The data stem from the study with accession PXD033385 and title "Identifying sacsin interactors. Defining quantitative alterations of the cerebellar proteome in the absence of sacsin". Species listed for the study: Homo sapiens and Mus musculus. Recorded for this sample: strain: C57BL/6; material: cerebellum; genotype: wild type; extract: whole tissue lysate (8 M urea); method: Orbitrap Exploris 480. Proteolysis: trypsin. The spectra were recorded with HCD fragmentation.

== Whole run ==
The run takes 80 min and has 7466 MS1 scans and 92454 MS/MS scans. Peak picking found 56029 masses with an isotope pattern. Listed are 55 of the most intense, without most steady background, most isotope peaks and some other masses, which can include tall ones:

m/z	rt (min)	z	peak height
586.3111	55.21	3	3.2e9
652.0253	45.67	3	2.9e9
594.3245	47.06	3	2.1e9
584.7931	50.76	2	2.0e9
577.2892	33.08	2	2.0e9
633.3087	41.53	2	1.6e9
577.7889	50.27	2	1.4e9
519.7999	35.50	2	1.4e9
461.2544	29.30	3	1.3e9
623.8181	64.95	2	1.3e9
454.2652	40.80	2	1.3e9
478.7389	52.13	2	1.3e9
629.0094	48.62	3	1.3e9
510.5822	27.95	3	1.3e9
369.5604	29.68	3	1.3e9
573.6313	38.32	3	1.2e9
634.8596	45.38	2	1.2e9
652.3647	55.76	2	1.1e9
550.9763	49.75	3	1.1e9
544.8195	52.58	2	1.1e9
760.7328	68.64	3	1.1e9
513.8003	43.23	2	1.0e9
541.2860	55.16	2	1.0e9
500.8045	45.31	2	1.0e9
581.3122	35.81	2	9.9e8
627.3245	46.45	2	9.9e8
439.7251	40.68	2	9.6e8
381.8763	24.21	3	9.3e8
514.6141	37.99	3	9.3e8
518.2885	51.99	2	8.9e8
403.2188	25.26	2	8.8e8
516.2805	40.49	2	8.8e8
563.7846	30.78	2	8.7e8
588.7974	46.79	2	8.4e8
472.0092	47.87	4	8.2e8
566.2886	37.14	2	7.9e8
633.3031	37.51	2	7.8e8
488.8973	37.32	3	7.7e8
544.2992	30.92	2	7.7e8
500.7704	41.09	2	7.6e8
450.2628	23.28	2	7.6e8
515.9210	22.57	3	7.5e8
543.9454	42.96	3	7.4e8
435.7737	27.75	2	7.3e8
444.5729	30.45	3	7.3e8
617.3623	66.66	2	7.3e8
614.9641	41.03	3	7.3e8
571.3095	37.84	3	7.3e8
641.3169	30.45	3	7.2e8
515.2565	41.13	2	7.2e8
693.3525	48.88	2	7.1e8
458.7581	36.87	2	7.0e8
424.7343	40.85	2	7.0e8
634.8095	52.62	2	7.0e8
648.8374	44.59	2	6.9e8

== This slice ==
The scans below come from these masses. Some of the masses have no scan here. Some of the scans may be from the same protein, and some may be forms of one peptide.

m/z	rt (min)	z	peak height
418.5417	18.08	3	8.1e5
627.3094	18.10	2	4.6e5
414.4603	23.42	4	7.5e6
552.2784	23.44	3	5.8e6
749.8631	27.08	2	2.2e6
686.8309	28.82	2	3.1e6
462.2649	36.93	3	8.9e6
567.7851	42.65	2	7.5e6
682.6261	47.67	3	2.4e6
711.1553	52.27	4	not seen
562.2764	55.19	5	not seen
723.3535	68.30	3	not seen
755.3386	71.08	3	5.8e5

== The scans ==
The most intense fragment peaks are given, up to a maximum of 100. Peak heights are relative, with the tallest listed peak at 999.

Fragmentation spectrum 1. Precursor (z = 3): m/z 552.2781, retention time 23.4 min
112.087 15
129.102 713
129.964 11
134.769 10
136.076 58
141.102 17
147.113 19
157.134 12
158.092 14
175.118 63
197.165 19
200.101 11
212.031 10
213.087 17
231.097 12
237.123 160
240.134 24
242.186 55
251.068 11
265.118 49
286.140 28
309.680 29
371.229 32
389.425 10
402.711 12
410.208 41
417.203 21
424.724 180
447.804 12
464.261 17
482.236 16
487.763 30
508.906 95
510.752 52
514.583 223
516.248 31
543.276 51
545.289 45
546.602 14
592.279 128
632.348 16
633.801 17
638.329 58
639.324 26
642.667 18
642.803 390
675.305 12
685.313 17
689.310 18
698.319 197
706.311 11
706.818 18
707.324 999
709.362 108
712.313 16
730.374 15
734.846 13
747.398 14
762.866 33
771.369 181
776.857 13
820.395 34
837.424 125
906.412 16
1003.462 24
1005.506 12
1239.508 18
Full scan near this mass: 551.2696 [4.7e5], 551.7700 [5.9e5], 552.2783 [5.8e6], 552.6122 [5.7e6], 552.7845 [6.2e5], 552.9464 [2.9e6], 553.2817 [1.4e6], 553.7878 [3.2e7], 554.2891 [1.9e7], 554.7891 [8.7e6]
Interpretation: IKETYGDTEAICRR, very high
Explained peaks: imm(R-NH3) = 112.087 | imm(Y) = 136.076 | y1-NH3 = 158.092 | y1 = 175.118 | int(ET-H2O) = 213.087 | int(ET) = 231.097 | int(TY-CO) = 237.123 | b2 = 242.186 | int(TY) = 265.118 | y5++ = 309.680 | b3 = 371.229 | y3-NH3 = 417.203 | y7++ = 424.724 | y8++ = 482.236 | y9++ = 510.752 | y13+++ = 514.583 | precursor-NH3+++ = 546.602 | y10++ = 592.279 | y11-H2O++ = 633.801 | y11++ = 642.803 | y12-H2O++ = 698.319 | y12++ = 707.324 | y6-NH3 = 730.374 | y6 = 747.398 | y13-NH3++ = 762.866 | y13++ = 771.369 | y9-NH3 = 1003.462

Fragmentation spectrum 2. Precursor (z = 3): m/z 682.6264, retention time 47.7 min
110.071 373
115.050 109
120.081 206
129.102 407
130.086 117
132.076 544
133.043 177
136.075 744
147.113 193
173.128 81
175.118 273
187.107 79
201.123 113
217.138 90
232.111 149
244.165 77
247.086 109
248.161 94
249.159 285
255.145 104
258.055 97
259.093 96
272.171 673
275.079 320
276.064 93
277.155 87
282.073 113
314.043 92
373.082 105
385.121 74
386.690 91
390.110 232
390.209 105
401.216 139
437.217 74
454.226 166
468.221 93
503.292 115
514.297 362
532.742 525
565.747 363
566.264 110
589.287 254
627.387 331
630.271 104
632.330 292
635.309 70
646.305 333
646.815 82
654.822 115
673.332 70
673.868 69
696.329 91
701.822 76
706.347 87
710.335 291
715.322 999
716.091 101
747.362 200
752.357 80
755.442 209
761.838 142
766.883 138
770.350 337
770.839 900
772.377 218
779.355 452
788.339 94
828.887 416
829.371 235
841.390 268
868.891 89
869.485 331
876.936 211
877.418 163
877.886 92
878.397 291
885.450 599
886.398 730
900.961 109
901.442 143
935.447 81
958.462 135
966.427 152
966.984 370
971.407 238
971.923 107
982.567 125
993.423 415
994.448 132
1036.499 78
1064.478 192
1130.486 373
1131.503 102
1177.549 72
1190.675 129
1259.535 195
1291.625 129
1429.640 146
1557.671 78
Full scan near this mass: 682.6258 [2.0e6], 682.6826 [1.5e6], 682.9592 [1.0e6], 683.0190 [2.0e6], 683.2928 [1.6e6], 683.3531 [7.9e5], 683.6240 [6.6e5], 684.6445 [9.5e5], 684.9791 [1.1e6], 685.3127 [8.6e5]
Interpretation: NC(+57.02)DVQGLEHDMDEINTR, very high
Explained peaks: imm(H) = 110.071 | imm(C(cam)) = 133.043 | y1 = 175.118 | a2 = 247.086 | b2-NH3 = 258.055 | b2 = 275.079 | b3-NH3 = 373.082 | b3 = 390.110 | y3 = 390.209 | int(GLEH) = 437.217 | y4 = 503.292 | y9++ = 565.747 | y10++ = 630.271 | y5 = 632.330 | y12++ = 715.322 | y6 = 747.362 | y13-H2O++ = 770.350 | y13-NH3++ = 770.839 | y13++ = 779.355 | y14++ = 828.887 | y15-NH3++ = 877.886 | y7 = 878.397 | y15++ = 886.398 | y16++ = 966.427 | y8 = 993.423 | y9 = 1130.486 | y10 = 1259.535 | y12 = 1429.640 | y13 = 1557.671
Another precursor seems to contribute: LYSDRHYELNQLLEPR (3+, m/z 682.68): y2 = 272.171 | b2 = 277.155 | y3 = 401.216 | y4 = 514.297 | b5 = 635.309 | y6 = 755.442 | b6 = 772.377 | y7 = 869.485 | y8 = 982.567 | b8 = 1064.478

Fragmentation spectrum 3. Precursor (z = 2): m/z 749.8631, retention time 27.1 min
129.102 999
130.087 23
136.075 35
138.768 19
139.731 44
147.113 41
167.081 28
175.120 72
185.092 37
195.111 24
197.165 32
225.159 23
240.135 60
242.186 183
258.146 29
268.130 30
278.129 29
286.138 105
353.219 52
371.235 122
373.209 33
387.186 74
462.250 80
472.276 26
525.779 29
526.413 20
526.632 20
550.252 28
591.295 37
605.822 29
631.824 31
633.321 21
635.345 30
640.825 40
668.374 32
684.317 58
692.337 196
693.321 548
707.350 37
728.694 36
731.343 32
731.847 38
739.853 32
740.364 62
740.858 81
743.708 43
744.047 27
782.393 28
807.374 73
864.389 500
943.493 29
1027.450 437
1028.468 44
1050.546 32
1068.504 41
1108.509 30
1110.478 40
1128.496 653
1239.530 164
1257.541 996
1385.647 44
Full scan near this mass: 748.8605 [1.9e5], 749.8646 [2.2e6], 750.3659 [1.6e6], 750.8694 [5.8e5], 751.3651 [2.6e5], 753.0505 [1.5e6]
Relative to scan 1, this peptide measures about 156.10 Da lighter. The peaks in common include scan 1's b2, b3 and y1. Moved by the same mass, divided by the ion's charge: scan 1's y6 to 591.295 (y5 here), y13++ to 693.321 (y12++ here).
Interpretation: IKETYGDTEAICR, very high
Explained peaks: imm(Y) = 136.075 | y1 = 175.120 | b2-NH3 = 225.159 | int(KE-H2O) = 240.135 | b2 = 242.186 | int(KE) = 258.146 | y2 = 278.129 | b3-H2O = 353.219 | b3 = 371.235 | y4 = 462.250 | b4 = 472.276 | y5 = 591.295 | b5 = 635.345 | y12-H2O++ = 684.317 | y6 = 692.337 | y12++ = 693.321 | precursor-H2O++ = 740.858 | b7 = 807.374 | y8 = 864.389 | y9 = 1027.450 | b10 = 1108.509 | y10-H2O = 1110.478 | y10 = 1128.496 | y11-H2O = 1239.530 | y11 = 1257.541 | y12 = 1385.647

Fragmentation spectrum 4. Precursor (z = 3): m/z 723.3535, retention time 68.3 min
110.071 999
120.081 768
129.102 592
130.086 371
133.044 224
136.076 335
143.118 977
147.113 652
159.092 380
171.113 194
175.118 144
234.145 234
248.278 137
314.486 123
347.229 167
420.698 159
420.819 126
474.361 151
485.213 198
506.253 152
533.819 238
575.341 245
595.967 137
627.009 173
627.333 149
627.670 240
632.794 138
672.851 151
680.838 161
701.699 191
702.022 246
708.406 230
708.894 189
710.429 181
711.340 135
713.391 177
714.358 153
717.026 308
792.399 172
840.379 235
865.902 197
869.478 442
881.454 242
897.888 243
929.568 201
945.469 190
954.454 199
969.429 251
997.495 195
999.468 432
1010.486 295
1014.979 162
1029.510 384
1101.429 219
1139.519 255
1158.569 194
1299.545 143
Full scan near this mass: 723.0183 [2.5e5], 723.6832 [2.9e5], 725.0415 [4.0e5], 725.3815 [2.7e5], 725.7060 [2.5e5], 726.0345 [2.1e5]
Interpretation: GIPRAPSSDEEC(+57.02)FFDLLSK, high
Explained peaks: imm(F) = 120.081 | y1-H2O = 129.102 | y1-NH3 = 130.086 | imm(C(cam)) = 133.044 | a2 = 143.118 | y1 = 147.113 | b2 = 171.113 | y2 = 234.145 | y3 = 347.229 | y8-H2O++ = 506.253 | y5 = 575.341 | y7 = 869.478 | b9 = 881.454 | y17++ = 999.468 | b10 = 1010.486 | y8 = 1029.510

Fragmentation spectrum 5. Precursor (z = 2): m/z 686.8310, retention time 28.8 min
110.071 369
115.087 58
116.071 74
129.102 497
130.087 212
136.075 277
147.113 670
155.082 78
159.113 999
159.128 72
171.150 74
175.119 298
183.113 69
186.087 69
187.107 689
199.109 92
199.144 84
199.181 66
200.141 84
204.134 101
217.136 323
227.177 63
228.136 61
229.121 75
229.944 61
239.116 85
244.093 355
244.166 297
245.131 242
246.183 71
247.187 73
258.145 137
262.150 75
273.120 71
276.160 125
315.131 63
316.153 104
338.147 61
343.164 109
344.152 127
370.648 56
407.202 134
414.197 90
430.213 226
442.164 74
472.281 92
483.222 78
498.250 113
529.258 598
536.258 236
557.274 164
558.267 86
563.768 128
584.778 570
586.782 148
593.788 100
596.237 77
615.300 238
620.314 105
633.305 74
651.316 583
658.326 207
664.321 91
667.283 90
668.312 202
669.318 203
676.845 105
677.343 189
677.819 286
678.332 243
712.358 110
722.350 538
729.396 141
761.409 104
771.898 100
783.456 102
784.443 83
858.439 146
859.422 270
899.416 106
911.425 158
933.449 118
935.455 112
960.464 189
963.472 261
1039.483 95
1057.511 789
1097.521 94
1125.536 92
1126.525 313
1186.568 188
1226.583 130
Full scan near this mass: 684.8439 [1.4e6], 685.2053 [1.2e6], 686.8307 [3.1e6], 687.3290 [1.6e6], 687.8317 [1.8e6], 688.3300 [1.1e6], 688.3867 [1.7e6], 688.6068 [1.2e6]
Interpretation: SVEPTHAPFMEK, very high
Explained peaks: imm(H) = 110.071 | y1-H2O = 129.102 | y1-NH3 = 130.087 | y1 = 147.113 | a2 = 159.113 | b2 = 187.107 | int(PT) = 199.109 | int(PF-CO) = 217.136 | int(VE) = 229.121 | int(TH) = 239.116 | int(PF) = 245.131 | y2-H2O = 258.145 | y2 = 276.160 | b3 = 316.153 | y3 = 407.202 | y7++ = 430.213 | y9++ = 529.258 | y4-H2O = 536.258 | y10-H2O++ = 584.778 | y10++ = 593.788 | b6-H2O = 633.305 | b6 = 651.316 | precursor-H2O++ = 677.819 | precursor-NH3++ = 678.332 | b7 = 722.350 | y7 = 859.422 | y8 = 960.464 | y9-H2O = 1039.483 | y9 = 1057.511 | b10 = 1097.521 | y10 = 1186.568 | b11 = 1226.583

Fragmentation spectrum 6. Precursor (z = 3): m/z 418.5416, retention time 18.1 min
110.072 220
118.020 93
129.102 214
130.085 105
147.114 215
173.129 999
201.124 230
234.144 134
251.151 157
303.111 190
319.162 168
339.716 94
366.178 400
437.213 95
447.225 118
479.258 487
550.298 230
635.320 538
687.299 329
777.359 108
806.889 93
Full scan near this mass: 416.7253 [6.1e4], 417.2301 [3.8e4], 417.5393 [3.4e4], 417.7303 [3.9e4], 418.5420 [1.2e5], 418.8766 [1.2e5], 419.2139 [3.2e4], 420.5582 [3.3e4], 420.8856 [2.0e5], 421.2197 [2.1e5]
Interpretation: HLDIAQEQGDK, very high
Explained peaks: imm(H) = 110.072 | y1-H2O = 129.102 | y1-NH3 = 130.085 | y1 = 147.114 | b2 = 251.151 | y3 = 319.162 | b3 = 366.178 | y4 = 447.225 | b4 = 479.258 | b5 = 550.298 | y6-NH3 = 687.299

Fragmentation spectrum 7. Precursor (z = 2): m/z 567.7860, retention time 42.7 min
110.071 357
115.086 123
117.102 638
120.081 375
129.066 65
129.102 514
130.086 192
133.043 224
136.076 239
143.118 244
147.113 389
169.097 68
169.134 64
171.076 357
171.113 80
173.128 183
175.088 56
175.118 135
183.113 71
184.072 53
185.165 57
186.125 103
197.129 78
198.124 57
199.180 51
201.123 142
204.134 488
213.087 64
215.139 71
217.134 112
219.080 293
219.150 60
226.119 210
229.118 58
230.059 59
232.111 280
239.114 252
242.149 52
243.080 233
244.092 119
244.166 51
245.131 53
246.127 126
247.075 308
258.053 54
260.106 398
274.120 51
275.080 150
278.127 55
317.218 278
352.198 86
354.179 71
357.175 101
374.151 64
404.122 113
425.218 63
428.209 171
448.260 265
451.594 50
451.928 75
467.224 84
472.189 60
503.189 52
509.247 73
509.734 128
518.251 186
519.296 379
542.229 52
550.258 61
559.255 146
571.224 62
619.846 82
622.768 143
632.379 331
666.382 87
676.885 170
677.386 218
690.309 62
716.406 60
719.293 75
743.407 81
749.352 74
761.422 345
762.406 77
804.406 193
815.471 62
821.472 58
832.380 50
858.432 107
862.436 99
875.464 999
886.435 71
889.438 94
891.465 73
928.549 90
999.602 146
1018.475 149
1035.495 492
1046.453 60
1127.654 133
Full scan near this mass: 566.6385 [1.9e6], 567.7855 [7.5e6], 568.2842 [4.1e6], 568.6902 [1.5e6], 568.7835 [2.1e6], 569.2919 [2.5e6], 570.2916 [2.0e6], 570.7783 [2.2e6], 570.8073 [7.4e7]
Interpretation: VC(+57.02)NELAMLGK, very high
Explained peaks: y1-H2O = 129.102 | y1-NH3 = 130.086 | imm(C(cam)) = 133.043 | y1 = 147.113 | y2-H2O = 186.125 | y2 = 204.134 | a2 = 232.111 | b2 = 260.106 | y3 = 317.218 | int(NEL) = 357.175 | b3 = 374.151 | int(C(+57.02)NE) = 404.122 | y4 = 448.260 | b4 = 503.189 | y9-H2O++ = 509.247 | y9-NH3++ = 509.734 | y9++ = 518.251 | y5 = 519.296 | y6 = 632.379 | y7-H2O = 743.407 | y7 = 761.422 | y8-NH3 = 858.432 | y8 = 875.464 | y9-NH3 = 1018.475 | y9 = 1035.495

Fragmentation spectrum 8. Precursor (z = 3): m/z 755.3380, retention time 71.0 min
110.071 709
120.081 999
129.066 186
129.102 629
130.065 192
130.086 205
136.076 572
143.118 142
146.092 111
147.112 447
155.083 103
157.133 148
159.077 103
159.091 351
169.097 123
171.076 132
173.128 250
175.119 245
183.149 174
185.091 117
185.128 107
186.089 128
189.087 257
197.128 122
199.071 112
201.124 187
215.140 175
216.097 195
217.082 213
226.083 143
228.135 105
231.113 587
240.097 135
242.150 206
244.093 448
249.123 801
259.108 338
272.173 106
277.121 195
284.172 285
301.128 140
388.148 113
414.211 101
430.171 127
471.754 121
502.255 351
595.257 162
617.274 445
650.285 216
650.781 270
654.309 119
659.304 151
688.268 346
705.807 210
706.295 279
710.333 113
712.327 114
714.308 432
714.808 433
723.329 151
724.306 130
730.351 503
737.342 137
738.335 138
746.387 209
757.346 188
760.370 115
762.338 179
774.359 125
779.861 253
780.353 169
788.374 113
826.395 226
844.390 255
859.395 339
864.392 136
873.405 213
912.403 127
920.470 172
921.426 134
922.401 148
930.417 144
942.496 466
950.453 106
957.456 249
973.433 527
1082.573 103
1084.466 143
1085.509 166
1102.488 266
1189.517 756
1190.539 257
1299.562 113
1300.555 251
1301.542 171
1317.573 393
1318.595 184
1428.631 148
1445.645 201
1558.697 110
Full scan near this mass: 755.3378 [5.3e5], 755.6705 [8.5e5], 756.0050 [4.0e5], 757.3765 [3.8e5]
Interpretation: EFENWLQQSENELDSMHK, very high
Explained peaks: imm(H) = 110.071 | imm(F) = 120.081 | y1-H2O = 129.102 | y1-NH3 = 130.086 | y1 = 147.112 | imm(W) = 159.091 | int(SE-CO) = 189.087 | int(SE-H2O) = 199.071 | int(QS) = 216.097 | int(SE) = 217.082 | int(EN-H2O) = 226.083 | int(LQ) = 242.150 | int(EN) = 244.093 | a2 = 249.123 | b2-H2O = 259.108 | b2 = 277.121 | y2 = 284.172 | int(NW) = 301.128 | b3-H2O = 388.148 | int(NWL) = 414.211 | int(ENW) = 430.171 | y10++ = 595.257 | y5 = 617.274 | y11-H2O++ = 650.285 | y11-NH3++ = 650.781 | b5-H2O = 688.268 | b5 = 706.295 | y17+++ = 712.327 | y12-H2O++ = 714.308 | y12-NH3++ = 714.808 | y12++ = 723.329 | y6 = 730.351 | y13++ = 779.861 | y7 = 859.395 | y14-NH3++ = 864.392 | y15-NH3++ = 921.426 | b7-NH3 = 930.417 | y8 = 973.433 | y9-H2O = 1084.466 | y9 = 1102.488 | y10 = 1189.517 | y11-H2O = 1299.562 | y11-NH3 = 1300.555 | y11 = 1317.573 | y12-NH3 = 1428.631 | y12 = 1445.645 | y13 = 1558.697

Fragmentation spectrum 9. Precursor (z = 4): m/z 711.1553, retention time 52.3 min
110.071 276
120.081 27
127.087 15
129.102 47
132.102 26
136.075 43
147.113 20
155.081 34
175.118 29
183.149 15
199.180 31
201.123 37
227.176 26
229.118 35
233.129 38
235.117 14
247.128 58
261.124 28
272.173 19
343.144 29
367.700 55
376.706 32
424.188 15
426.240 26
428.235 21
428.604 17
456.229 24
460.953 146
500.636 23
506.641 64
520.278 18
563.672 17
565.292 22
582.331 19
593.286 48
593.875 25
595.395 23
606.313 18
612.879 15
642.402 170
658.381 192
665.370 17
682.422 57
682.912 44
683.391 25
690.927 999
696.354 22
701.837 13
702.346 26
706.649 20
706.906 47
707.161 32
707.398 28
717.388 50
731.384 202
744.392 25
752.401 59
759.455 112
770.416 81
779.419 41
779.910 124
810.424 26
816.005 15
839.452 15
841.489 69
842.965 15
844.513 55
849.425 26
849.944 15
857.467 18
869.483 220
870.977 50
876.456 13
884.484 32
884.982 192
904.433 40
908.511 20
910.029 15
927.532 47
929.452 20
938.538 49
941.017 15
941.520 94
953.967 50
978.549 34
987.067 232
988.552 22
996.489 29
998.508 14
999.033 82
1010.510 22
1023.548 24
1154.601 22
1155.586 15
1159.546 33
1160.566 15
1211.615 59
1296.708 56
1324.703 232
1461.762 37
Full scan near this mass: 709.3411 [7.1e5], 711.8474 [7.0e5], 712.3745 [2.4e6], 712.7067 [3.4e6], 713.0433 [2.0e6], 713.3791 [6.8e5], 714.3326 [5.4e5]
Interpretation: RLGSPATSVPGMGLHPPGPPLARPILPR, very high
Explained peaks: imm(H) = 110.071 | b2-NH3++ = 127.087 | int(PG) = 155.081 | y1 = 175.118 | int(IL-CO) = 199.180 | int(IL) = 227.176 | int(HP) = 235.117 | y2 = 272.173 | int(PGMG) = 343.144 | b8-H2O++ = 376.706 | b9-H2O++ = 426.240 | y12+++ = 428.604 | int(PGMGL) = 456.229 | y13+++ = 460.953 | y14+++ = 506.641 | b16+++ = 520.278 | b6 = 582.331 | int(PGMGLH) = 593.286 | y11++ = 593.875 | y5 = 595.395 | b13++ = 606.313 | y12++ = 642.402 | y19+++ = 658.381 | b7-H2O = 665.370 | y13-NH3++ = 682.422 | b7 = 683.391 | y13++ = 690.927 | precursor-H2O++++ = 706.649 | precursor-NH3++++ = 706.906 | precursor-NH3++++ iso1 = 707.161 | b15++ = 731.384 | b8-H2O = 752.401 | y14++ = 759.455 | b8 = 770.416 | b16++ = 779.910 | y15++ = 816.005 | a9 = 841.489 | y16++ = 844.513 | b9 = 869.483 | y17++ = 910.029 | y18++ = 938.538 | y19-NH3++ = 978.549 | y19++ = 987.067 | b11 = 1023.548 | b12 = 1154.601 | b13 = 1211.615 | a14 = 1296.708 | b14 = 1324.703 | b15 = 1461.762

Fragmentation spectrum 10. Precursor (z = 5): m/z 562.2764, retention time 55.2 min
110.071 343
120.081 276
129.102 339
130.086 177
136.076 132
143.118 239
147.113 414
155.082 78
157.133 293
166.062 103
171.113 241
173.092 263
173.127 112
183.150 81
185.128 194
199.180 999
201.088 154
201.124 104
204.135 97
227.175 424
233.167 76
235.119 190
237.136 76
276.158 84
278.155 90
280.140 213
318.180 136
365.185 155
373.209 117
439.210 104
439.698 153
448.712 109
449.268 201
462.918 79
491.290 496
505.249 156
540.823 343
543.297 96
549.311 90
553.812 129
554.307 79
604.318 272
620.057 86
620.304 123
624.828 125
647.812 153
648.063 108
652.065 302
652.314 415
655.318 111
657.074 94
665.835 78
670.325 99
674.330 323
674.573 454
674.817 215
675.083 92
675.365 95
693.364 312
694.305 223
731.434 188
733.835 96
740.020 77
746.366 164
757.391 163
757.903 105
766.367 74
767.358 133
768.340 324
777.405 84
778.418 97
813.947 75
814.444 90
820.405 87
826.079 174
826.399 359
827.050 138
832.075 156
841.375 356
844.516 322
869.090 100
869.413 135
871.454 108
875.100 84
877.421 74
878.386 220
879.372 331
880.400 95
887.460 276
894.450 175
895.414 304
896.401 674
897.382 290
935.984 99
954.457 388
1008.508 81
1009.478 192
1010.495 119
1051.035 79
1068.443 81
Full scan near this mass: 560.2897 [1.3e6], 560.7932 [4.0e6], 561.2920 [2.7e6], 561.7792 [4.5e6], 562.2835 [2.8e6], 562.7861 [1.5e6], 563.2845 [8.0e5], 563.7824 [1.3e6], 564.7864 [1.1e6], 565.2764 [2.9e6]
Interpretation: IAEQEHTQEDLQHLRSDLDAISMK, very high
Explained peaks: imm(H) = 110.071 | y1-H2O = 129.102 | y1-NH3 = 130.086 | y1 = 147.113 | a2 = 157.133 | b2 = 185.128 | y2 = 278.155 | y3 = 365.185 | y5 = 549.311 | y11++ = 624.828 | b11++ = 647.812 | y12++ = 693.364 | y19+++ = 746.366 | y13++ = 757.391 | y7 = 777.405 | y14++ = 813.947 | y14++ iso1 = 814.444 | y21+++ = 832.075 | y15++ = 871.454 | y22+++ = 875.100 | y16++ = 935.984

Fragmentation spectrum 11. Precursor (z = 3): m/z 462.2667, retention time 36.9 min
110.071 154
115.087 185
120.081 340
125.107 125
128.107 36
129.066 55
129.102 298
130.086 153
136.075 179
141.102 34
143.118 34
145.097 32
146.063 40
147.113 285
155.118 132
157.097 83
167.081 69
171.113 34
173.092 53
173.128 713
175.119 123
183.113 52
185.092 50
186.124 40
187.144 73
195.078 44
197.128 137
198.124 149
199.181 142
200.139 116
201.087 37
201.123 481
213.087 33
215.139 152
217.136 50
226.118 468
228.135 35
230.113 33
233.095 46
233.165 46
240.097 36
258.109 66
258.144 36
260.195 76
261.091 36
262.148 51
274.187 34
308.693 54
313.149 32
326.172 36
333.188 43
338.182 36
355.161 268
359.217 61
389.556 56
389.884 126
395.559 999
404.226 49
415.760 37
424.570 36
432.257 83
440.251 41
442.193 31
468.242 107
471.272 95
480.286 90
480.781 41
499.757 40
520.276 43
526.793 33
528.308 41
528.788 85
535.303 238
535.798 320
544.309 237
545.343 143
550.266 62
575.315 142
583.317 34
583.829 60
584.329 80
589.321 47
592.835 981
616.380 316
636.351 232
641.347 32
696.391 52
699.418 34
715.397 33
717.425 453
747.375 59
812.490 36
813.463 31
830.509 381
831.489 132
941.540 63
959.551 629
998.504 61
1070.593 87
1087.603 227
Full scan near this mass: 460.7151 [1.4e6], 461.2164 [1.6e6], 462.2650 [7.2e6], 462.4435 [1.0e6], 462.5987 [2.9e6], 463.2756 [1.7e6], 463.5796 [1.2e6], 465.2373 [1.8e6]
Interpretation: LSPQELTALREK, high
Explained peaks: y1-H2O = 129.102 | y1-NH3 = 130.086 | int(TA-CO) = 145.097 | y1 = 147.113 | int(SP-CO) = 157.097 | int(SP-H2O) = 167.081 | int(TA) = 173.092 | a2 = 173.128 | b2-H2O = 183.113 | int(SP) = 185.092 | int(LT-CO) = 187.144 | int(LT-H2O) = 197.128 | int(PQ-CO) = 198.124 | b2 = 201.123 | int(LT) = 215.139 | int(PQ) = 226.118 | int(QE-CO) = 230.113 | int(QE-H2O) = 240.097 | int(QE) = 258.109 | y2-H2O = 258.144 | y5++ = 308.693 | int(SPQ) = 313.149 | int(PQE) = 355.161 | y6++ = 359.217 | y10+++ = 395.559 | y7++ = 415.760 | y11+++ = 424.570 | y3 = 432.257 | int(SPQE) = 442.193 | int(PQEL) = 468.242 | y8-H2O++ = 471.272 | y9-H2O++ = 535.303 | y9-NH3++ = 535.798 | y9++ = 544.309 | y4 = 545.343 | y10-H2O++ = 583.829 | y10-H2O++ iso1 = 584.329 | y10++ = 592.835 | y5 = 616.380 | y11++ = 636.351 | y6-H2O = 699.418 | y6 = 717.425 | y7 = 830.509 | y8-H2O = 941.540 | y8 = 959.551 | y9-NH3 = 1070.593 | y9 = 1087.603

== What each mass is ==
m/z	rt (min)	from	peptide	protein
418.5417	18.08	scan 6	HLDIAQEQGDK	Gpsm1
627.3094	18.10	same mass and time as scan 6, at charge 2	HLDIAQEQGDK	Gpsm1
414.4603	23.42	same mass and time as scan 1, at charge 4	IKETYGDTEAICRR	Atp2b2
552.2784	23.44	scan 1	IKETYGDTEAICRR	Atp2b2
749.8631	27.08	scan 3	IKETYGDTEAICR	Atp2b2
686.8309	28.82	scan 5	SVEPTHAPFMEK	Macf1
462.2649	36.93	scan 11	LSPQELTALREK	Macf1
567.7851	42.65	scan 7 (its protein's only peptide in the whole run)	VC(+57.02)NELAMLGK	Gc (rests on one peptide)
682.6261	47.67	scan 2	NC(+57.02)DVQGLEHDMDEINTR	Macf1
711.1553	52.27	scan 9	RLGSPATSVPGMGLHPPGPPLARPILPR	Lnpk
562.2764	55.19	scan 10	IAEQEHTQEDLQHLRSDLDAISMK	Macf1
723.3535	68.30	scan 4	GIPRAPSSDEEC(+57.02)FFDLLSK	Gpsm1
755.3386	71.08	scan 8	EFENWLQQSENELDSMHK	Macf1

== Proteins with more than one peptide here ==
- Scans 1 and 3: 2 peptides of Plasma membrane calcium-transporting ATPase 2 (Atp2b2, Q9R0K7). These scans cover residues 46-59 of its 1198 residues.
- Scans 2, 5, 8, 10 and 11: 5 peptides of Microtubule-actin cross-linking factor 1, isoforms 1/2/3/4 (Macf1, Q9QXZ0). These scans cover residues 1091-1114, 3652-3663, 3855-3872, 5267-5283 and 6904-6915 of its 7354 residues.
- Scans 4 and 6: 2 peptides of G-protein-signaling modulator 1 (Gpsm1, Q6IR34). These scans cover residues 132-142 and 484-502 of its 673 residues.